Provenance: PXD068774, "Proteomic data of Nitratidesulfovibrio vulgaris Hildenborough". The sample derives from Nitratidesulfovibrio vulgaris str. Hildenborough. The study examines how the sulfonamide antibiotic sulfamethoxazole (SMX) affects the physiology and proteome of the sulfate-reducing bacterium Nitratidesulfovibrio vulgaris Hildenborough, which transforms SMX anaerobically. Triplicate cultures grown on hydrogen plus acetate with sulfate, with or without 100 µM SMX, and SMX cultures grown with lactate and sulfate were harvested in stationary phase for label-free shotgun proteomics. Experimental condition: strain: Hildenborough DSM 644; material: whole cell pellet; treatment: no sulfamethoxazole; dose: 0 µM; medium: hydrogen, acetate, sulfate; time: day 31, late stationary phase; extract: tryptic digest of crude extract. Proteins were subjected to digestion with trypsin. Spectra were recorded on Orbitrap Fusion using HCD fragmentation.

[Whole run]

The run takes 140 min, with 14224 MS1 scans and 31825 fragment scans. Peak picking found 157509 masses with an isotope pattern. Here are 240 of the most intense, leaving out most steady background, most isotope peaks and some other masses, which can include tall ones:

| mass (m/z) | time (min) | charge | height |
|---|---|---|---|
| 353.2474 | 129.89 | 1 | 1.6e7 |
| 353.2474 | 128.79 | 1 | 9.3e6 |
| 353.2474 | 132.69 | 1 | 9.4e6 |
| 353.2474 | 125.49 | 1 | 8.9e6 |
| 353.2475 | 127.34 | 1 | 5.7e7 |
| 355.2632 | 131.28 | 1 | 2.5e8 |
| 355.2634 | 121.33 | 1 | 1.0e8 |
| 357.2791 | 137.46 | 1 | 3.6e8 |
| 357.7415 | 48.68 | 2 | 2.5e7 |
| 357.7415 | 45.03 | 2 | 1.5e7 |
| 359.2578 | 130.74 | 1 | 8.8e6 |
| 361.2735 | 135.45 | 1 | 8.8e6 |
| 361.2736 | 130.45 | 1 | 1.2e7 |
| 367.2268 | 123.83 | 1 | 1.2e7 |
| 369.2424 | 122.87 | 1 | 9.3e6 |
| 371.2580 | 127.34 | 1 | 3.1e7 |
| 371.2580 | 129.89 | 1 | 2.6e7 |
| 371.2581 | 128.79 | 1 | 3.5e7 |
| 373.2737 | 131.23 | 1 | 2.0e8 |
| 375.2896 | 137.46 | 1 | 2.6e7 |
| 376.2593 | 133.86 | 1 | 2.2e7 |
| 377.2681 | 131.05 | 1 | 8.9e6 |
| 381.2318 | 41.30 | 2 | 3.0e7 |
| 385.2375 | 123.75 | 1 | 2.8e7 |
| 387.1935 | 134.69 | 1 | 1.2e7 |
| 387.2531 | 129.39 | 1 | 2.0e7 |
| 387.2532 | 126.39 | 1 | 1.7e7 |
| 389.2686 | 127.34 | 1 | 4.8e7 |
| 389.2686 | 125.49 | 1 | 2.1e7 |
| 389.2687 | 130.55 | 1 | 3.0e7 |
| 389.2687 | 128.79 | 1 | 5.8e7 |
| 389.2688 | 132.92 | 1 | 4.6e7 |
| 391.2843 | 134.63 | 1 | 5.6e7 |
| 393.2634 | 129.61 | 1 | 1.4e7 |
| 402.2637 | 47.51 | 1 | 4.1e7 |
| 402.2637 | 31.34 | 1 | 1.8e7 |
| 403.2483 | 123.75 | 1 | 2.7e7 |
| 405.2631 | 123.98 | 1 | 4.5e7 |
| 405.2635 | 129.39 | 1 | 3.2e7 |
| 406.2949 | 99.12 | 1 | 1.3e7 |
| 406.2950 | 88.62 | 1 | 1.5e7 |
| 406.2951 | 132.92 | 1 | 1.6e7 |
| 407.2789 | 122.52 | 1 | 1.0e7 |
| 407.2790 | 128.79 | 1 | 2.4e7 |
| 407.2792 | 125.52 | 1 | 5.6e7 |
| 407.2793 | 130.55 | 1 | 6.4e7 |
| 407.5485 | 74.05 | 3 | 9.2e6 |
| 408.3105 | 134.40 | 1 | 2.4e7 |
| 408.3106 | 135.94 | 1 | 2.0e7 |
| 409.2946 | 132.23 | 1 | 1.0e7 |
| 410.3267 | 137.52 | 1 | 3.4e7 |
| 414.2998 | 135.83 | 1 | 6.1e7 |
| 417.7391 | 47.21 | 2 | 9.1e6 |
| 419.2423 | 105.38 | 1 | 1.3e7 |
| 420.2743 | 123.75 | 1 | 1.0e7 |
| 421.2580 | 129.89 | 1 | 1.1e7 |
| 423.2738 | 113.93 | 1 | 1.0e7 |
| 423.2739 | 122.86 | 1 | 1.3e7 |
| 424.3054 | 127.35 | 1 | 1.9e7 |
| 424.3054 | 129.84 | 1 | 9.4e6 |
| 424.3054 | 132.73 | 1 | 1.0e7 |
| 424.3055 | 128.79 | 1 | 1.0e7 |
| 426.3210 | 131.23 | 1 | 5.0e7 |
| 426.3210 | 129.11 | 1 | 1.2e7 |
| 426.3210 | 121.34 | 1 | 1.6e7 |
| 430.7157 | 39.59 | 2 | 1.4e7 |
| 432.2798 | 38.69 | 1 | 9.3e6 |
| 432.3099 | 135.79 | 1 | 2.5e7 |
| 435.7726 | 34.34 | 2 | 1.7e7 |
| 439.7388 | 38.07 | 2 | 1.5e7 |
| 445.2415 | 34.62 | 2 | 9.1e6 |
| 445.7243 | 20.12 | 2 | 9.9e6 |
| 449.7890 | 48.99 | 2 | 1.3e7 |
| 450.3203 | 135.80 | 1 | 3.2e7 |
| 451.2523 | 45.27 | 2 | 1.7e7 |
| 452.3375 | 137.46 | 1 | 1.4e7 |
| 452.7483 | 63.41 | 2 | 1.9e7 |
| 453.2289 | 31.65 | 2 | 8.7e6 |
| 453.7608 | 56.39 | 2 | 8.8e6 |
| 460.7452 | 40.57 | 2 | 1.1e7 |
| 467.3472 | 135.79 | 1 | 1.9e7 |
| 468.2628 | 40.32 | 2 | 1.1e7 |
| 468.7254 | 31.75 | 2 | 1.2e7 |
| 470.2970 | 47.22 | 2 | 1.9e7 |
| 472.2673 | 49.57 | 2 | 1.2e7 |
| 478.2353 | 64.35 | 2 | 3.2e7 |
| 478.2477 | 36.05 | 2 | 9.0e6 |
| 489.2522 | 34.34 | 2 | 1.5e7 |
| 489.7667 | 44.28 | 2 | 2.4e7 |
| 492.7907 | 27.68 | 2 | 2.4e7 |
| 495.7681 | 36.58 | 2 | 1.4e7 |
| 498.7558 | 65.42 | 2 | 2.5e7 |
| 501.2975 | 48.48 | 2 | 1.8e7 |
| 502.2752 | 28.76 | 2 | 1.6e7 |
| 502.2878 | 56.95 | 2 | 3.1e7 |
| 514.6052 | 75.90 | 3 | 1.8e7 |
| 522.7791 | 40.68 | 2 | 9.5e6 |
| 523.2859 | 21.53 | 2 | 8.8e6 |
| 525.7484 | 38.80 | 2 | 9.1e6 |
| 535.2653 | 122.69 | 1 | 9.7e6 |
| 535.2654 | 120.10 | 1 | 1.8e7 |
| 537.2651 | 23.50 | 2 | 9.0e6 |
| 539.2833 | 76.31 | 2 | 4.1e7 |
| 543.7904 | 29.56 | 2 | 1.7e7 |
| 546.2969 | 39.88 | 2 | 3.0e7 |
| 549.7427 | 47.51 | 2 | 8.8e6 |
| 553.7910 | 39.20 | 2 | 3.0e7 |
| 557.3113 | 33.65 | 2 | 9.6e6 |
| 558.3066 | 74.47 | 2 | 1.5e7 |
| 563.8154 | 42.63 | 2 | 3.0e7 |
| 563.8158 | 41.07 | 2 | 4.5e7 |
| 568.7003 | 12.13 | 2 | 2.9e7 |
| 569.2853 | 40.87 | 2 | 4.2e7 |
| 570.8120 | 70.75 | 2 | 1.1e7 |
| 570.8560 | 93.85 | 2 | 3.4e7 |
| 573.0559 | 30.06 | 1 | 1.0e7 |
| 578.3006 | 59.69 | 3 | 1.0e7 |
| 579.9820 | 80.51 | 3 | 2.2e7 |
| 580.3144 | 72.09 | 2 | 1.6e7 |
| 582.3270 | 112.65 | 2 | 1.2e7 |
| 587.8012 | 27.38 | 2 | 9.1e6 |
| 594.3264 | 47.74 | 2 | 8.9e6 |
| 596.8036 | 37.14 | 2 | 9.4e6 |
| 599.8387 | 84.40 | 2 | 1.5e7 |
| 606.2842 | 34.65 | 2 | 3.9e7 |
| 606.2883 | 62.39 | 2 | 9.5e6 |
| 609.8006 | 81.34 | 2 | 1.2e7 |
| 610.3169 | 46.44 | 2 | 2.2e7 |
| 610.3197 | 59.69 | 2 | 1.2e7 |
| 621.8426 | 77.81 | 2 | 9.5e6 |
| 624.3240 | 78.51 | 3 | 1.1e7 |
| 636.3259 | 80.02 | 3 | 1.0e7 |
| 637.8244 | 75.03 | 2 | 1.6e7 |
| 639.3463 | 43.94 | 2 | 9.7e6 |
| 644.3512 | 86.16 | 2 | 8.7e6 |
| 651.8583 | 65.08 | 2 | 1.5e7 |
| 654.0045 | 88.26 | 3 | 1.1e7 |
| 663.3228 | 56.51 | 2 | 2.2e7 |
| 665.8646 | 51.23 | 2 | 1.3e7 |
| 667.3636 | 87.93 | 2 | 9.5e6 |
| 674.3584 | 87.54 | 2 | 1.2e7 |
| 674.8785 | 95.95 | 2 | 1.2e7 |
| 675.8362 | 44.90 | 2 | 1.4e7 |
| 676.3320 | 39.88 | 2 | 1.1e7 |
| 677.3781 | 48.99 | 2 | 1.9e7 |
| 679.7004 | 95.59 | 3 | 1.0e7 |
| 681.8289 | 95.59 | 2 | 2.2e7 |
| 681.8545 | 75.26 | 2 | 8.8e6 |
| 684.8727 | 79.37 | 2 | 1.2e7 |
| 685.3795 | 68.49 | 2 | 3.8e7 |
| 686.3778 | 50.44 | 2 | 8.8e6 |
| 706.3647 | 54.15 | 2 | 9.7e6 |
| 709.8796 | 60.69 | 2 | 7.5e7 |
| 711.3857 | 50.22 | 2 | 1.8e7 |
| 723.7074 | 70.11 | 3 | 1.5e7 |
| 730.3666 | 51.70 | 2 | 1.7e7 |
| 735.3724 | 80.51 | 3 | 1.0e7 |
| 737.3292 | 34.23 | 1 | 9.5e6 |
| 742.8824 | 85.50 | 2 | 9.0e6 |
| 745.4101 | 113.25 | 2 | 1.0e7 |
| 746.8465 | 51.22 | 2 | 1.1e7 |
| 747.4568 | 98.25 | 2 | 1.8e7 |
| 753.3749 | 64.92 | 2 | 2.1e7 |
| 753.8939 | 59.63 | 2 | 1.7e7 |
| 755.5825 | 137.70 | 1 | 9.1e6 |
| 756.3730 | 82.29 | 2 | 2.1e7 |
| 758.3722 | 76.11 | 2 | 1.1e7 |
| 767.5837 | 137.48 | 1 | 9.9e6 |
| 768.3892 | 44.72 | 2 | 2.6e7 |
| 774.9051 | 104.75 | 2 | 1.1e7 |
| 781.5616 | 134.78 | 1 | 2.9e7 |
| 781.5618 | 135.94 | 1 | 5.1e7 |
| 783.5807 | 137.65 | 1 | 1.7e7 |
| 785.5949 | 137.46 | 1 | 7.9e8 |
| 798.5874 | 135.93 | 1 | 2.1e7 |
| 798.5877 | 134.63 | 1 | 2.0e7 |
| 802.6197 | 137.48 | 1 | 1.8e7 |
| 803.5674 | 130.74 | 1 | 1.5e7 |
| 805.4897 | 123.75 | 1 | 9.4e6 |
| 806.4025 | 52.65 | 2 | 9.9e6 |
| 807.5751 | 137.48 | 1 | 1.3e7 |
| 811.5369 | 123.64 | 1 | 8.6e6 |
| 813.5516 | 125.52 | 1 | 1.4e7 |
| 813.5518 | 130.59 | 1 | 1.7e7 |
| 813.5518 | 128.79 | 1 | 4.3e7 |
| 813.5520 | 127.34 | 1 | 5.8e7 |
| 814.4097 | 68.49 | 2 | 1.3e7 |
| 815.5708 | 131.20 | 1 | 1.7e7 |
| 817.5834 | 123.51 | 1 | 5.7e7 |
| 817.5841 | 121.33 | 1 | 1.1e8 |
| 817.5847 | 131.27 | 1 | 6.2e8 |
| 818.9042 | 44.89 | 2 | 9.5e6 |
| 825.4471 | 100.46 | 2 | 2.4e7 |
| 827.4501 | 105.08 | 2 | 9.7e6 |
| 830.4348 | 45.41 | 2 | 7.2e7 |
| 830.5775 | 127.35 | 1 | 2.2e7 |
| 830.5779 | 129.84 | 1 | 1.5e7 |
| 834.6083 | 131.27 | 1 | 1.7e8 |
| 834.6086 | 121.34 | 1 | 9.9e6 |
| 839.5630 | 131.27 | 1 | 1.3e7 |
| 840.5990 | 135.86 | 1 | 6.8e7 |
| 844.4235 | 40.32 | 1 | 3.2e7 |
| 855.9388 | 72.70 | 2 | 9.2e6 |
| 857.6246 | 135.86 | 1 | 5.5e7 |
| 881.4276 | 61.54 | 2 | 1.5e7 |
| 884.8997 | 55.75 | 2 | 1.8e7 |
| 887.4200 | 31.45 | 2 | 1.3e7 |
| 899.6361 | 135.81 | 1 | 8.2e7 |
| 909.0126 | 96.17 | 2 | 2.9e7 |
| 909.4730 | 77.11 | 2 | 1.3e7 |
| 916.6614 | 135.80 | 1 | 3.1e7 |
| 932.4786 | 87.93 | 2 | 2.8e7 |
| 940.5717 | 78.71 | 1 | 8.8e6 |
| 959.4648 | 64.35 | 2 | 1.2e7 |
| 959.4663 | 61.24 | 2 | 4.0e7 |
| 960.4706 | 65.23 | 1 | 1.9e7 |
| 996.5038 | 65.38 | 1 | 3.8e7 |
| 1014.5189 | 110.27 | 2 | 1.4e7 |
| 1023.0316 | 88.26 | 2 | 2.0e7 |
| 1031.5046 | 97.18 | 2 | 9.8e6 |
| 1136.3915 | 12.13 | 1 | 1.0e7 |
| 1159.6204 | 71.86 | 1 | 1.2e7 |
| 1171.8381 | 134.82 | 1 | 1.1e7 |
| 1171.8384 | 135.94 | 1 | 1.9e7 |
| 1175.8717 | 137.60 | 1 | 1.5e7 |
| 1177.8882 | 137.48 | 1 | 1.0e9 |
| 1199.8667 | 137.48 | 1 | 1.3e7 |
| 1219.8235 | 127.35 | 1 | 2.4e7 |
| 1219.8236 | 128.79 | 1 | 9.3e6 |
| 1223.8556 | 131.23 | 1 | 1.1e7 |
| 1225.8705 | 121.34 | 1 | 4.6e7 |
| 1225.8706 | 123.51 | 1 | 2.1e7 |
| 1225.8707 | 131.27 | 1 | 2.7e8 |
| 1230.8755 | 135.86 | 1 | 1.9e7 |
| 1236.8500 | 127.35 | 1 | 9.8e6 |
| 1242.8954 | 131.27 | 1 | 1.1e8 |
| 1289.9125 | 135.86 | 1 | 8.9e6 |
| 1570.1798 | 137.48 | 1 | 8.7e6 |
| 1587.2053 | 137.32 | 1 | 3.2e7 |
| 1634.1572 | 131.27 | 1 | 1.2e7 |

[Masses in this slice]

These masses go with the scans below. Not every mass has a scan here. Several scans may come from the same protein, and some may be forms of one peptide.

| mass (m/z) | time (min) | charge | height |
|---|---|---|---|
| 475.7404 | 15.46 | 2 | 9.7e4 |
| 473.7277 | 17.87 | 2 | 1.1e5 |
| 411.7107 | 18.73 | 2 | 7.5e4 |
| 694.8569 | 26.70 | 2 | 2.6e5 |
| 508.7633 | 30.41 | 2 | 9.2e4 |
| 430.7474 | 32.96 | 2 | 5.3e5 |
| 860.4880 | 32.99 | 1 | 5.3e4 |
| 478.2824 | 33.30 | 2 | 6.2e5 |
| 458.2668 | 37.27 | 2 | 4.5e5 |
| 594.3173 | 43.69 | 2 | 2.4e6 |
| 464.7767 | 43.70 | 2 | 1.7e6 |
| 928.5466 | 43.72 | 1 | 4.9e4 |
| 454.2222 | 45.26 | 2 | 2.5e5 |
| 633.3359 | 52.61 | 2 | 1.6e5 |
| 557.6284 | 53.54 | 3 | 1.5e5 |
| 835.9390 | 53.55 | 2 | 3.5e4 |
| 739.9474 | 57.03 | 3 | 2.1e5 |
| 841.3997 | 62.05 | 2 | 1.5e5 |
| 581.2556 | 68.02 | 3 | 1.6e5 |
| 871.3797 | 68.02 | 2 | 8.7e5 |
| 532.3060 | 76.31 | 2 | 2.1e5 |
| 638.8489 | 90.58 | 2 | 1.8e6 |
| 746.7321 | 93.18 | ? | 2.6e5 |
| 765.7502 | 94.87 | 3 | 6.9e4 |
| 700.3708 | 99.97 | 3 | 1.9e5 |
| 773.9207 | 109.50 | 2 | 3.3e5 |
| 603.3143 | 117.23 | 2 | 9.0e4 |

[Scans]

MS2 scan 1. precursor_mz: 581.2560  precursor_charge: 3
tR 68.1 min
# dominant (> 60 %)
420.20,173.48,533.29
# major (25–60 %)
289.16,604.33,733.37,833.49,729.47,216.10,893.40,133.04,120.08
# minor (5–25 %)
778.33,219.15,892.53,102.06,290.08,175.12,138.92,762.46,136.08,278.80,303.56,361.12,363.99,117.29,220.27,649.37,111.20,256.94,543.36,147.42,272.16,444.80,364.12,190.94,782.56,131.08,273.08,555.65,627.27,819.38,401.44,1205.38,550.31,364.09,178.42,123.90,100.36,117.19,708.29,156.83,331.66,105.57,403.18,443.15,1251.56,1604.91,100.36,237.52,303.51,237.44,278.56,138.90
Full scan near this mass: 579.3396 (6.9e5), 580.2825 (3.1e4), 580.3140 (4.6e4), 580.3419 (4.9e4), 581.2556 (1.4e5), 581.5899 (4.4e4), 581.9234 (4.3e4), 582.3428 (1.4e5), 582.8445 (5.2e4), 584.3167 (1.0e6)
Matched peaks:
mz,ion
175.12,y1+
289.16,y3+
420.20,y4+
533.29,y5+
604.33,y6+
733.37,y7+
893.40,y8+
778.33,b7+
403.18,y4-NH3+
219.15,a2+
290.08,internal C[Carbamidomethyl]E
361.12,internal AC[Carbamidomethyl]E
102.06,E immonium
120.08,F immonium
133.04,C(cam) immonium
Putative peptide: VFDSEEAAC[Carbamidomethyl]EAIMGGR - very high, 99%
Source protein: Dihydroxy-acid dehydratase (ilvD, Q725Q1)

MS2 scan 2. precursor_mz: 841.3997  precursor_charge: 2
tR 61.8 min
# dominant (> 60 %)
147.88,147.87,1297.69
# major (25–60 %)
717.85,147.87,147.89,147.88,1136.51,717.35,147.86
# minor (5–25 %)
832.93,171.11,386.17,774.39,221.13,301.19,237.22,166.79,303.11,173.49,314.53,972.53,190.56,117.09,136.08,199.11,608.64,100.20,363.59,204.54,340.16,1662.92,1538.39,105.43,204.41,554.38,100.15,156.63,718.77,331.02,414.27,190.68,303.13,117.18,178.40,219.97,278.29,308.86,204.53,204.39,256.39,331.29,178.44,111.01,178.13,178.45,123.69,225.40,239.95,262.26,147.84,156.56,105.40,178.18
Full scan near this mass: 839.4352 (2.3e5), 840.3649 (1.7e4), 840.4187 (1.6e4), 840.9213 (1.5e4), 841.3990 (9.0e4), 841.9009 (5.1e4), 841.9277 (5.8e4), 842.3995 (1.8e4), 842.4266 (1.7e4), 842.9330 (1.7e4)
Matched peaks:
mz,ion
301.19,y3+
414.27,y4+
1136.51,y10+
717.35,y13++
221.13,a2+
717.85,y13++ 13C
Putative peptide: TFPTVDC[Carbamidomethyl]SSC[Carbamidomethyl]ILGPK - high, 90%
Source protein: Heterodisulfide reductase, A subunit (hdrA, Q729E9)
Apparently also in the isolation window: QAGEPEVVVWGTGTPR, charge 2, m/z 841.93; its peaks: b4+ 386.17, y7+ 774.39, y9+ 972.53, y12+ 1297.69

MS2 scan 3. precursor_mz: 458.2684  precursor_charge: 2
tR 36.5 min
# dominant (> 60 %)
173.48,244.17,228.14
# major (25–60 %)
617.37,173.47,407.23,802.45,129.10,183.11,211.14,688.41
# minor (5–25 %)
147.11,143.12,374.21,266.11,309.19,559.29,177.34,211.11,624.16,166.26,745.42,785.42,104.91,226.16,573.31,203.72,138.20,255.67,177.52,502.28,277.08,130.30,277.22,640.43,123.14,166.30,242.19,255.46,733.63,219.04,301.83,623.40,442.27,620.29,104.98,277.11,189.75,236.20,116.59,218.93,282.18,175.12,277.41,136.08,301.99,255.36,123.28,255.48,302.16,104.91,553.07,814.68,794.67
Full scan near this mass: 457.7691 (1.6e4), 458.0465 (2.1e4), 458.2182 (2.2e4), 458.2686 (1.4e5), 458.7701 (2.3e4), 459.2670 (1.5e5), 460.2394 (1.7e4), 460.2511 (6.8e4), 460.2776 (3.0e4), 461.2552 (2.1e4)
Matched peaks:
mz,ion
147.11,y1+
244.17,y2+
407.23,y3+
617.37,y5+
309.19,y5++
688.41,y6+
802.45,y7+
228.14,b2+
129.10,y1-H2O+
226.16,y2-H2O+
785.42,y7-NH3+
211.11,b2-NH3+
282.18,internal APL
374.21,internal PLY
136.08,Y immonium
Putative peptide: LNAPLYPK - very high, 99%
Source protein: Heterodisulfide reductase, A subunit (hdrA, Q729E9)

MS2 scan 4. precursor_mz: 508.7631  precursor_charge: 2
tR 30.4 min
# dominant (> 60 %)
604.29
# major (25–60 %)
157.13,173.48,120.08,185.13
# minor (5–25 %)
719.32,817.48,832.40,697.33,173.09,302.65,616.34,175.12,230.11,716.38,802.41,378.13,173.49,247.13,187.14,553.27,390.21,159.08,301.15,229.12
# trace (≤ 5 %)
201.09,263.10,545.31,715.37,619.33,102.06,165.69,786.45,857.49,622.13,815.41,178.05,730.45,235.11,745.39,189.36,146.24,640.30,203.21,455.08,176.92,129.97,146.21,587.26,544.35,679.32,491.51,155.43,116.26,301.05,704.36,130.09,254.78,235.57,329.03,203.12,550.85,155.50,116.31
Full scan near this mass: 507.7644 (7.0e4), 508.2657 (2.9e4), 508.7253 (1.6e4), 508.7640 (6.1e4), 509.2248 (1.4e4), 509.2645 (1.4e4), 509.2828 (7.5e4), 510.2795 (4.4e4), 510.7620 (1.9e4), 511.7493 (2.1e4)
Matched peaks:
mz,ion
175.12,y1+
604.29,y5+
302.65,y5++
719.32,y6+
832.40,y7+
185.13,b2+
587.26,y5-NH3+
157.13,a2+
173.09,internal TA
229.12,internal ID
Putative peptide: AIIDPTAC[Carbamidomethyl]R - moderate, 65%; or something else - very low, 35%
Source protein: Heterodisulfide reductase, A subunit (hdrA, Q729E9), if the peptide is right

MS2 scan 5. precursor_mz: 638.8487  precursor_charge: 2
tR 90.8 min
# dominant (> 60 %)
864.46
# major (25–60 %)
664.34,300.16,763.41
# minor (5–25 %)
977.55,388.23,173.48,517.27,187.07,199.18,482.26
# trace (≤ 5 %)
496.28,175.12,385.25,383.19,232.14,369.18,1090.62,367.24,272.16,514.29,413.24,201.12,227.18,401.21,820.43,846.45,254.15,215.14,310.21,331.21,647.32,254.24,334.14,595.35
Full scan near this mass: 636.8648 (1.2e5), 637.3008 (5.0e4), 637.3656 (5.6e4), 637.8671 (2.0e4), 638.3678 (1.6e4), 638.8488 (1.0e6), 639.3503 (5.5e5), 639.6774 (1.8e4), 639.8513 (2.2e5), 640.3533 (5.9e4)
Matched peaks:
mz,ion
175.12,y1+
232.14,y2+
331.21,y3+
388.23,y4+
517.27,y5+
664.34,y6+
763.41,y7+
864.46,y8+
977.55,y9+
1090.62,y10+
187.07,b2+
300.16,b3+
413.24,b4+
514.29,b5+
647.32,y6-NH3+
846.45,y8-H2O+
496.28,b5-H2O+
595.35,b6-H2O+
272.16,a3+
385.25,a4+
199.18,internal LI-CO
201.12,internal TV
215.14,internal IT
227.18,internal LI
334.14,internal FEG
Putative peptide: ADLITVFEGVGR - very high, 99%
Source protein: Dihydroxy-acid dehydratase (ilvD, Q725Q1)

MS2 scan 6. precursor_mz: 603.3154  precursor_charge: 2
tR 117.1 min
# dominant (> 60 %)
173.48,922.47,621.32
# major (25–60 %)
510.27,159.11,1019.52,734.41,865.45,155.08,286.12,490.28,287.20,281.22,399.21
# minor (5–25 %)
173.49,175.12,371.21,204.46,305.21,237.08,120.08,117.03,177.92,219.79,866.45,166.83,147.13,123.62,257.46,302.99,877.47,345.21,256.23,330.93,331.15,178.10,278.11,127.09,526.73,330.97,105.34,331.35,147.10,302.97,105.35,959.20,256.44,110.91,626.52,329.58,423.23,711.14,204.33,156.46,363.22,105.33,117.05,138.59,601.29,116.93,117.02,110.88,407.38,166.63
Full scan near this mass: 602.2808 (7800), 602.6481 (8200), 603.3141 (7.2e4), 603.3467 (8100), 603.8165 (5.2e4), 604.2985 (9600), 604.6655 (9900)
Matched peaks:
mz,ion
175.12,y1+
490.28,y4+
621.32,y5+
734.41,y6+
865.45,y7+
922.47,y8+
1019.52,y9+
510.27,y9++
159.11,a2+
127.09,internal PG-CO
155.08,internal PG
286.12,internal PGM
399.21,internal PGML
601.29,internal PGMLMA
Putative peptide: SVPGMLMAMLR - very high, 99%
Source protein: Dihydroxy-acid dehydratase (ilvD, Q725Q1)

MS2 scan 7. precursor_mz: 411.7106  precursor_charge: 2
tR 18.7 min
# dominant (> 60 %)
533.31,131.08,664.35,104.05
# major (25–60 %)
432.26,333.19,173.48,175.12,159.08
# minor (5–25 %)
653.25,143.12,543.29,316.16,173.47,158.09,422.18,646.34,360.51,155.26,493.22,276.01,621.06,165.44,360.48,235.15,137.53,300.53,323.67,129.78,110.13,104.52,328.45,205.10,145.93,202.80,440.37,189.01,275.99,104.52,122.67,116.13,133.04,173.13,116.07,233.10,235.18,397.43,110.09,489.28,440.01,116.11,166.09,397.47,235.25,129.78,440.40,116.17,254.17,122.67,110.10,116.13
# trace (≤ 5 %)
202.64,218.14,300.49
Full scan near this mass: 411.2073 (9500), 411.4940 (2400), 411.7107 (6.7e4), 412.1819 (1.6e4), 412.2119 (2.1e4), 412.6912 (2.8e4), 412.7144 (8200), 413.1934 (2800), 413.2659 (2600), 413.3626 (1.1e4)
Matched peaks:
mz,ion
175.12,y1+
333.19,y3+
432.26,y4+
533.31,y5+
664.35,y6+
159.08,b2+
158.09,y1-NH3+
316.16,y3-NH3+
646.34,y6-H2O+
323.67,y6-H2O++
131.08,a2+
205.10,internal MT-CO
233.10,internal MT
104.05,M immonium
Putative peptide: SAMTVTGR - very high, 98%
Source protein: Dihydroxy-acid dehydratase (ilvD, Q725Q1)

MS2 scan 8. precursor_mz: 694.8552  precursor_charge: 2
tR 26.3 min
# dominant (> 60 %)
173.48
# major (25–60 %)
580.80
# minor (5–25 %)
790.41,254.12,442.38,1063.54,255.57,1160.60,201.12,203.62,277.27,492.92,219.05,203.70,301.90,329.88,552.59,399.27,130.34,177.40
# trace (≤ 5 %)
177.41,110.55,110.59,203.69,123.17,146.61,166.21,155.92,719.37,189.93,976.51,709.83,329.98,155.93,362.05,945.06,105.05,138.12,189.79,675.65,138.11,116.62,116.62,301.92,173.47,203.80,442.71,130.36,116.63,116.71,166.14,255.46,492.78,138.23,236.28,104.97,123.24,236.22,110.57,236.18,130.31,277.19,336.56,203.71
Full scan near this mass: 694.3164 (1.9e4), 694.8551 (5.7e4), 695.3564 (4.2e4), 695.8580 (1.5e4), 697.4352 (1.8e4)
Matched peaks:
mz,ion
719.37,y8+
790.41,y9+
976.51,y11+
1063.54,y12+
1160.60,y13+
580.80,y13++
201.12,a2+
Putative peptide: DIPSSVAQGSAAASK - high, 90%
Source protein: Heterodisulfide reductase, A subunit (hdrA, Q729E9)

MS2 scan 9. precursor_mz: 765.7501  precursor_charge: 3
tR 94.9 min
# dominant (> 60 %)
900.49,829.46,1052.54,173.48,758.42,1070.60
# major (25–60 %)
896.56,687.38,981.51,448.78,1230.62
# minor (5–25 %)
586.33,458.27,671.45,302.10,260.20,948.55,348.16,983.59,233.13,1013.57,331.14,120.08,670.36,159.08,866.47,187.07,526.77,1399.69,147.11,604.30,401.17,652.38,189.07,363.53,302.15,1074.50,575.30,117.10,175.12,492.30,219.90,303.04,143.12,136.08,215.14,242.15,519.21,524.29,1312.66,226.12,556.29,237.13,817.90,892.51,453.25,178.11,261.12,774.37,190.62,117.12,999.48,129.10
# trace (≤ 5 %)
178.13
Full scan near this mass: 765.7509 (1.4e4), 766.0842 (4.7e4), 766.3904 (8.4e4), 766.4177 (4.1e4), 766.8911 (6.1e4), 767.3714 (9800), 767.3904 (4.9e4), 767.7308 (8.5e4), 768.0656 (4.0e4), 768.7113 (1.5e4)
Matched peaks:
mz,ion
147.11,y1+
260.20,y2+
671.45,y7+
896.56,y9+
448.78,y9++
983.59,y10+
492.30,y10++
187.07,b2+
302.10,b3+
401.17,b4+
670.36,b6+
866.47,b8+
981.51,b9+
1052.54,b10+
526.77,b10++
575.30,b11++
1312.66,b12+
1399.69,b13+
129.10,y1-H2O+
159.08,a2+
242.15,internal GIA
348.16,internal PYS
453.25,internal PQGGI
524.29,internal PQGGIA
136.08,Y immonium
Putative peptide: DADVIRPVDAPYSPQGGIAILK - very high, 99%
Source protein: Dihydroxy-acid dehydratase (ilvD, Q725Q1)

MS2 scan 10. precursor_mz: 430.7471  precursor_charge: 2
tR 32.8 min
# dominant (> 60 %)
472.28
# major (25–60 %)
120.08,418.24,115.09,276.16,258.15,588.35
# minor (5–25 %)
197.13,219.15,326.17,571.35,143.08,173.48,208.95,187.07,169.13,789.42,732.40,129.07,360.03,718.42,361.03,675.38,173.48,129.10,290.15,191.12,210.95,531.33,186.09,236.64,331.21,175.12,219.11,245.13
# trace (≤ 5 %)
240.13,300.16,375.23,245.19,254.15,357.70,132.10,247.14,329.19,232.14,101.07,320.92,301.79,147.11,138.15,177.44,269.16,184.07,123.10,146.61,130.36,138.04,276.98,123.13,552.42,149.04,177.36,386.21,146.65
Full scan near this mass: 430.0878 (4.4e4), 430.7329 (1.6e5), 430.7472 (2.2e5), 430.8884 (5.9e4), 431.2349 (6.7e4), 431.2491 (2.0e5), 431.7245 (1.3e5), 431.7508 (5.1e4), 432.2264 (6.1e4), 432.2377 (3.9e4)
Matched peaks:
mz,ion
147.11,y1+
276.16,y2+
375.23,y3+
472.28,y4+
236.64,y4++
571.35,y5+
718.42,y6+
143.08,b2+
290.15,b3+
129.10,y1-H2O+
258.15,y2-H2O+
115.09,a2+
169.13,internal VP-CO
191.12,internal AF-CO
197.13,internal VP
219.11,internal AF
219.15,internal FV-CO
247.14,internal FV
326.17,internal PVE
120.08,F immonium
Putative peptide: AAFVPVEK - very high, 99%
Source protein: Dihydroxy-acid dehydratase (ilvD, Q725Q1)
Apparently also in the isolation window: AGGSGLSVGR, charge 2, m/z 430.73; its peaks: b2+ 129.07, y1+ 175.12, b3+ 186.09, y2+ 232.14, y3+ 331.21, y4+ 418.24, y5+ 531.33, y6+ 588.35, y7+ 675.38, y8+ 732.40, y9+ 789.42

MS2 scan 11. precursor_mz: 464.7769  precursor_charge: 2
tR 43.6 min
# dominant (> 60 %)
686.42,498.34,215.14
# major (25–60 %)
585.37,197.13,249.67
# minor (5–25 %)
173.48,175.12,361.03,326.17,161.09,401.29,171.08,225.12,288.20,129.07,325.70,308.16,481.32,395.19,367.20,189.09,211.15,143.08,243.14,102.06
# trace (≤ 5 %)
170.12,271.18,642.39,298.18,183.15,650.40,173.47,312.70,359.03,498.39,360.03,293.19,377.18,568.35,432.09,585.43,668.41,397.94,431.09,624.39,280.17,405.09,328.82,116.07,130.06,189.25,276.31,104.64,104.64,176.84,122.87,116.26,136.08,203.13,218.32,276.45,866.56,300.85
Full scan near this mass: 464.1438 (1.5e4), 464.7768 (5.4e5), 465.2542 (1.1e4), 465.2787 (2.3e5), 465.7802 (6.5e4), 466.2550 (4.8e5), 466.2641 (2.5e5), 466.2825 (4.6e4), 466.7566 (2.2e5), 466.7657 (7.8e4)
Matched peaks:
mz,ion
175.12,y1+
288.20,y2+
401.29,y3+
498.34,y4+
249.67,y4++
585.37,y5+
293.19,y5++
686.42,y6+
243.14,b2+
271.18,y2-NH3+
481.32,y4-NH3+
568.35,y5-NH3+
668.41,y6-H2O+
225.12,b2-H2O+
326.17,b3-H2O+
102.06,a1+
215.14,a2+
161.09,internal TS-CO
171.08,internal TS-H2O
183.15,internal PL-CO
189.09,internal TS
211.15,internal PL
280.17,internal SPL-H2O
298.18,internal SPL
Putative peptide: EITSPLLR - very high, 99%
Source protein: Dihydroxy-acid dehydratase (ilvD, Q725Q1)

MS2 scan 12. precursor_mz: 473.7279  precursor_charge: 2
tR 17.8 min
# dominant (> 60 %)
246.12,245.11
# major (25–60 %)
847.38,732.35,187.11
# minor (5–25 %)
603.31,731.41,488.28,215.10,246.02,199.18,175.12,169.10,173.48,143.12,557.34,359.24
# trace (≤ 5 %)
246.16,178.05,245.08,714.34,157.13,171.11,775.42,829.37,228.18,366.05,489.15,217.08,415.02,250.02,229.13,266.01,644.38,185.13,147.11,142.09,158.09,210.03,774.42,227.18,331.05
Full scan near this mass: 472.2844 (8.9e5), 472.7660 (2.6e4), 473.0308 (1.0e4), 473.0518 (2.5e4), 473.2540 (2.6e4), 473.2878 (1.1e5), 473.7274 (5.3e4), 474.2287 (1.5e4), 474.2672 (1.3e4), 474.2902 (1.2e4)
Matched peaks:
mz,ion
175.12,y1+
246.16,y2+
359.24,y3+
488.28,y4+
603.31,y5+
732.35,y6+
847.38,y7+
215.10,b2+
158.09,y1-NH3+
229.13,y2-NH3+
714.34,y6-H2O+
829.37,y7-H2O+
187.11,a2+
489.15,internal DEDE
Putative peptide: VDEDELAR - very high, 99%
Source protein: Dihydroxy-acid dehydratase (ilvD, Q725Q1)

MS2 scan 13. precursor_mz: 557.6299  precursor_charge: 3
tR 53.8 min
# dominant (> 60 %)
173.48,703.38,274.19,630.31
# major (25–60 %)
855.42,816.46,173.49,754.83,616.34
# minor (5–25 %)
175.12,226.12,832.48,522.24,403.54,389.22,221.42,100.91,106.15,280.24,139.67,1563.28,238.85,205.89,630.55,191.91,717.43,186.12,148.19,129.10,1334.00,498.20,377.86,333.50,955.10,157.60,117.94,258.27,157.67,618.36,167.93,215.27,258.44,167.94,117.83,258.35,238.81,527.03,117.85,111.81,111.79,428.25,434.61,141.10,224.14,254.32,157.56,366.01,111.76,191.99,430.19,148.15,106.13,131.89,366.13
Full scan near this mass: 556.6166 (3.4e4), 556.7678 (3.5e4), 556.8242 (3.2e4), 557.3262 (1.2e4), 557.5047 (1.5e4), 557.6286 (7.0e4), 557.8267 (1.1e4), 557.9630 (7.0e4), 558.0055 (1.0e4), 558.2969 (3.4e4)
Matched peaks:
mz,ion
175.12,y1+
274.19,y2+
389.22,y3+
616.34,y5+
703.38,y6+
816.46,y7+
186.12,b2+
428.25,b4+
630.31,b6+
855.42,b8+
141.10,b3-H2O++
430.19,internal SQVD
Putative peptide: GKLESDPQISQVDVR - very high, 99%
Source protein: Heterodisulfide reductase, A subunit (hdrA, Q729E9)

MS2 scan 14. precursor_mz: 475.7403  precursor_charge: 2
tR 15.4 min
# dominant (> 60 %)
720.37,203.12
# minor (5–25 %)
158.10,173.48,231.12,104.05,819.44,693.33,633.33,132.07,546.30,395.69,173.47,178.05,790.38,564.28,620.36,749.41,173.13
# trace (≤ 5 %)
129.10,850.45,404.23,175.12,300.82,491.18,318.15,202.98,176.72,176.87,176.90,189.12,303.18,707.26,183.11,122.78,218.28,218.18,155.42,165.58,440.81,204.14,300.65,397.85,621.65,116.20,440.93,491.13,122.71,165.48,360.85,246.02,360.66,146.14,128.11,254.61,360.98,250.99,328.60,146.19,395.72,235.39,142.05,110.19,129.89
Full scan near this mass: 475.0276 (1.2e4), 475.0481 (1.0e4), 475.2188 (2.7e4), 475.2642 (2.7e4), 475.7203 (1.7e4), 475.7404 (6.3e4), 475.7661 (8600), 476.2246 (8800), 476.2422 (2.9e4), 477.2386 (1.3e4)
Matched peaks:
mz,ion
175.12,y1+
303.18,y3+
404.23,y4+
546.30,y6+
633.33,y7+
720.37,y8+
819.44,y9+
231.12,b2+
318.15,b3+
203.12,a2+
104.05,M immonium
Putative peptide: MVSSAATGAR - very high, 99%
Source protein: Dihydroxy-acid dehydratase (ilvD, Q725Q1)

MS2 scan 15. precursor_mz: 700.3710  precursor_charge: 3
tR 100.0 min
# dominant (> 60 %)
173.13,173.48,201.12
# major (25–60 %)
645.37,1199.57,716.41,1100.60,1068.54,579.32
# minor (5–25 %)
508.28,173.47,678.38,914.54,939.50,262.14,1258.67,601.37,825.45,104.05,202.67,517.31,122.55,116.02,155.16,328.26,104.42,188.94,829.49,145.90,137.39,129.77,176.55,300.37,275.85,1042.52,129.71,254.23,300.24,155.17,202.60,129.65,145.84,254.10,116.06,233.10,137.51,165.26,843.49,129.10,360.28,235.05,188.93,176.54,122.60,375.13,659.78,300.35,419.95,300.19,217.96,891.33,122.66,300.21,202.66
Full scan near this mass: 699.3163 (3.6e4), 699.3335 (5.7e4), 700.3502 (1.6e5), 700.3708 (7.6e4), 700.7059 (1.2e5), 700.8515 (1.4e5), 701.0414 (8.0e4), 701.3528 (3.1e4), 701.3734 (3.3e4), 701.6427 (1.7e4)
Matched peaks:
mz,ion
517.31,y5+
645.37,y7+
716.41,y8+
829.49,y9+
1258.67,y14+
1042.52,b11+
201.12,a2+
300.19,a3+
104.05,M immonium
Putative peptide: LDVPSVMVSGGPMLAGATLAGR - high, 90%
Source protein: Dihydroxy-acid dehydratase (ilvD, Q725Q1)
Apparently also in the isolation window: TVMENFVAFVDK, charge 2, m/z 700.35; its peaks: y2+ 262.14, y4+ 508.28, y5+ 579.32, y6+ 678.38, y7+ 825.45, y8+ 939.50, y9+ 1068.54

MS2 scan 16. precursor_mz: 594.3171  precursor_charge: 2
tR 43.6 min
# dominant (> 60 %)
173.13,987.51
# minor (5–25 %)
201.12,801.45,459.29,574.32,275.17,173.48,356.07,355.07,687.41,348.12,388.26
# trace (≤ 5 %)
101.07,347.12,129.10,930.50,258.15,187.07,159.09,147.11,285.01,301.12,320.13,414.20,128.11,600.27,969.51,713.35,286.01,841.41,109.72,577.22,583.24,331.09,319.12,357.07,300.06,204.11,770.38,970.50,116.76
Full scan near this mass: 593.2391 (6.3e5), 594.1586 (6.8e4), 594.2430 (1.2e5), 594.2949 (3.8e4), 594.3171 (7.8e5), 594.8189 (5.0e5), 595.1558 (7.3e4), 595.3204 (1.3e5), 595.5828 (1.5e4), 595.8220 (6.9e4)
Matched peaks:
mz,ion
147.11,y1+
275.17,y3+
388.26,y4+
459.29,y5+
574.32,y6+
687.41,y7+
801.45,y8+
930.50,y9+
987.51,y10+
201.12,b2+
258.15,b3+
970.50,b10+
129.10,y1-H2O+
969.51,y10-H2O+
173.13,a2+
187.07,internal GE
301.12,internal GEN
414.20,internal GENL
Putative peptide: TVGENLDALGAK - very high, 99%
Source protein: Dihydroxy-acid dehydratase (ilvD, Q725Q1)

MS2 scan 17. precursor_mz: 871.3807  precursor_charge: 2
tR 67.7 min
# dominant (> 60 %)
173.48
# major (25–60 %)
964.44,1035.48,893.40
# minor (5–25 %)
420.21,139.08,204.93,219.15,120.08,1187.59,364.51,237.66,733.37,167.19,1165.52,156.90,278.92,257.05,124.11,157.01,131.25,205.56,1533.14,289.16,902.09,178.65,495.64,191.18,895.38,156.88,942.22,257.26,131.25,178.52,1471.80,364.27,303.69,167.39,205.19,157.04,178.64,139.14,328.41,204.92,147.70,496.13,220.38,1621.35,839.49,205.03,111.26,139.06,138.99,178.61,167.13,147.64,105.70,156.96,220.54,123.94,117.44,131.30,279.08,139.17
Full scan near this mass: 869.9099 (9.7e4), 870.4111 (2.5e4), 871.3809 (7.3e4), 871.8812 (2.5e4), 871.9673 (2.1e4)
The same neutral mass as scan 1, in a different charge state and at about the same time. The peaks in common include scan 1's y3+, y4+, y7+ and y8+.
Matched peaks:
mz,ion
289.16,y3+
420.21,y4+
733.37,y7+
893.40,y8+
964.44,y9+
1035.48,y10+
219.15,a2+
120.08,F immonium
Putative peptide: VFDSEEAAC[Carbamidomethyl]EAIMGGR - high, 90%
Source protein: Dihydroxy-acid dehydratase (ilvD, Q725Q1)

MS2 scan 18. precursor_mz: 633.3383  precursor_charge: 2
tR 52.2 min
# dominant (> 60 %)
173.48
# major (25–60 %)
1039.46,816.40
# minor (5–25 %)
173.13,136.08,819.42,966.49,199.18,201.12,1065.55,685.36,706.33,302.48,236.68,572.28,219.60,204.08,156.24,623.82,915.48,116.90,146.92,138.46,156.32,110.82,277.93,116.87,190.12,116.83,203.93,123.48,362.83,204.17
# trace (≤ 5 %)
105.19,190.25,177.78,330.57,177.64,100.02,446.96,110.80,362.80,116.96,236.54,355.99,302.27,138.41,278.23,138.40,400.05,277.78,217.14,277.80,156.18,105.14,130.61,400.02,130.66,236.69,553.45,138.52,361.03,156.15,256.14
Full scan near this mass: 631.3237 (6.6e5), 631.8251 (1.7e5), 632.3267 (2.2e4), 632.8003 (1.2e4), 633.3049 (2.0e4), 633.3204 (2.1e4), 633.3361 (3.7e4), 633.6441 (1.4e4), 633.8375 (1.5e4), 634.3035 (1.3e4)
Matched peaks:
mz,ion
706.33,y6+
819.42,y7+
966.49,y8+
1065.55,y9+
201.12,b2+
173.13,a2+
Putative peptide: TVVFIQC[Carbamidomethyl]VGSR - high, 90%
Source protein: Heterodisulfide reductase, A subunit (hdrA, Q729E9)

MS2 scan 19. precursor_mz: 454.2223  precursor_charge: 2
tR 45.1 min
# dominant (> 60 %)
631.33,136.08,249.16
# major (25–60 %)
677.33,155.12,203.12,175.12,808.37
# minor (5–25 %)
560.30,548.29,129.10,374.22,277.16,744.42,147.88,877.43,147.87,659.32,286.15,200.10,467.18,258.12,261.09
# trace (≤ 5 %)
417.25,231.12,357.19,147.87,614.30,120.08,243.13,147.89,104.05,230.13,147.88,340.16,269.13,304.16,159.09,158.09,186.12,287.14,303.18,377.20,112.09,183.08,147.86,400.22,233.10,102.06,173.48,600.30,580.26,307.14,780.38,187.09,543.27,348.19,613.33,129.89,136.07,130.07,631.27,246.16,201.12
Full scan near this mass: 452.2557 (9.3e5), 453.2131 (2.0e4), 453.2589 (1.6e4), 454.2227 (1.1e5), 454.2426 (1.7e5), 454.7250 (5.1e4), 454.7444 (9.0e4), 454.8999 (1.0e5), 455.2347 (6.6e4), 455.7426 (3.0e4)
Matched peaks:
mz,ion
175.12,y1+
304.16,y2+
417.25,y3+
548.29,y4+
677.33,y5+
808.37,y6+
231.12,b2+
158.09,y1-NH3+
286.15,y2-H2O+
287.14,y2-NH3+
400.22,y3-NH3+
659.32,y5-H2O+
203.12,a2+
102.06,E immonium
104.05,M immonium
112.09,R-NH3 immonium
Putative peptide: VMEMLER - very high, 99%
Source protein: Dihydroxy-acid dehydratase (ilvD, Q725Q1)

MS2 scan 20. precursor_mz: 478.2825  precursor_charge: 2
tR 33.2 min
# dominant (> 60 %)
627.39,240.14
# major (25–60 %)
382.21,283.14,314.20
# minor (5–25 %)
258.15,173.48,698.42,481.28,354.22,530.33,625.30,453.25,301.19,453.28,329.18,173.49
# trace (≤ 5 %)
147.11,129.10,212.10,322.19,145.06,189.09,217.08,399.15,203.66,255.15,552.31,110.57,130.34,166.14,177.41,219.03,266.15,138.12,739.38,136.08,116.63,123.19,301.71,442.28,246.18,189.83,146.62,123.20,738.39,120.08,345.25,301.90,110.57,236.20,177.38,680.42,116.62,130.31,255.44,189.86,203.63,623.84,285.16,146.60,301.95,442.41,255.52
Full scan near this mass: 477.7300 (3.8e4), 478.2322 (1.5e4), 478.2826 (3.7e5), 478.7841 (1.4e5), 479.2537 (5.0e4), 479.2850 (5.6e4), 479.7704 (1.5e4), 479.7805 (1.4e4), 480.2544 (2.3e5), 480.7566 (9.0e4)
Matched peaks:
mz,ion
147.11,y1+
246.18,y2+
345.25,y3+
530.33,y6+
627.39,y7+
314.20,y7++
698.42,y8+
145.06,b2+
258.15,b3+
329.18,b4+
129.10,y1-H2O+
240.14,b3-H2O+
301.19,a4+
212.10,internal PGG
283.14,internal APGG
285.16,internal GGAV
382.21,internal PGGAV
481.28,internal PGGAVV
Putative peptide: GSLAPGGAVVK - very high, 99%
Source protein: Dihydroxy-acid dehydratase (ilvD, Q725Q1)

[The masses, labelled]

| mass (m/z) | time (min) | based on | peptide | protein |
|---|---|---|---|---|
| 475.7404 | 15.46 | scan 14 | MVSSAATGAR | ilvD |
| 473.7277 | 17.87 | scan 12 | VDEDELAR | ilvD |
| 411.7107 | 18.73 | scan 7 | SAMTVTGR | ilvD |
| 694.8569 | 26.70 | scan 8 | DIPSSVAQGSAAASK | hdrA |
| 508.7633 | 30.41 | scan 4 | AIIDPTAC[Carbamidomethyl]R (uncertain) | hdrA, if the peptide is right |
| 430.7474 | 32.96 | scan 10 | AAFVPVEK | ilvD |
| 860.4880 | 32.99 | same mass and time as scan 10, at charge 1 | AAFVPVEK | ilvD |
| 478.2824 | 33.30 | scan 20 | GSLAPGGAVVK | ilvD |
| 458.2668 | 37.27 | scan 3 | LNAPLYPK | hdrA |
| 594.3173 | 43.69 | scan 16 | TVGENLDALGAK | ilvD |
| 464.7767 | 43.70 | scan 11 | EITSPLLR | ilvD |
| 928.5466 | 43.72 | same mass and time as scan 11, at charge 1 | EITSPLLR | ilvD |
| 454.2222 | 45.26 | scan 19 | VMEMLER | ilvD |
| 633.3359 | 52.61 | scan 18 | TVVFIQC[Carbamidomethyl]VGSR | hdrA |
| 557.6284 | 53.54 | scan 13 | GKLESDPQISQVDVR | hdrA |
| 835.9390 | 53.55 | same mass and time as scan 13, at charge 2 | GKLESDPQISQVDVR | hdrA |
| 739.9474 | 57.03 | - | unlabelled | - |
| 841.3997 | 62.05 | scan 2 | TFPTVDC[Carbamidomethyl]SSC[Carbamidomethyl]ILGPK | hdrA |
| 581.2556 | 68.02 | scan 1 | VFDSEEAAC[Carbamidomethyl]EAIMGGR | ilvD |
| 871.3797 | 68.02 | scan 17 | VFDSEEAAC[Carbamidomethyl]EAIMGGR | ilvD |
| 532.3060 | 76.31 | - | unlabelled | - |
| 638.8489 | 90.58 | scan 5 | ADLITVFEGVGR | ilvD |
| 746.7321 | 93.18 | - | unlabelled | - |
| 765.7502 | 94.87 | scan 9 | DADVIRPVDAPYSPQGGIAILK | ilvD |
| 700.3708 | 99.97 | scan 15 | LDVPSVMVSGGPMLAGATLAGR | ilvD |
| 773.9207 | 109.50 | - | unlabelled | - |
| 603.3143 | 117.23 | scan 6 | SVPGMLMAMLR | ilvD |

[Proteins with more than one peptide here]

- Scans 1, 5, 6, 7, 9, 10, 11, 12, 14, 15, 16, 17, 19 and 20: 13 peptides of Dihydroxy-acid dehydratase (ilvD, Q725Q1). These scans cover residues 122-166, 235-241, 336-355, 358-390, 407-422, 513-520, 523-538 and 543-552 of its 554 residues.
- Scans 2, 3, 8, 13 and 18: 5 peptides of Heterodisulfide reductase, A subunit (hdrA, Q729E9). These scans cover residues 127-134, 184-198, 382-392, 546-560 and 568-582 of its 652 residues. Scan 4 may belong here too.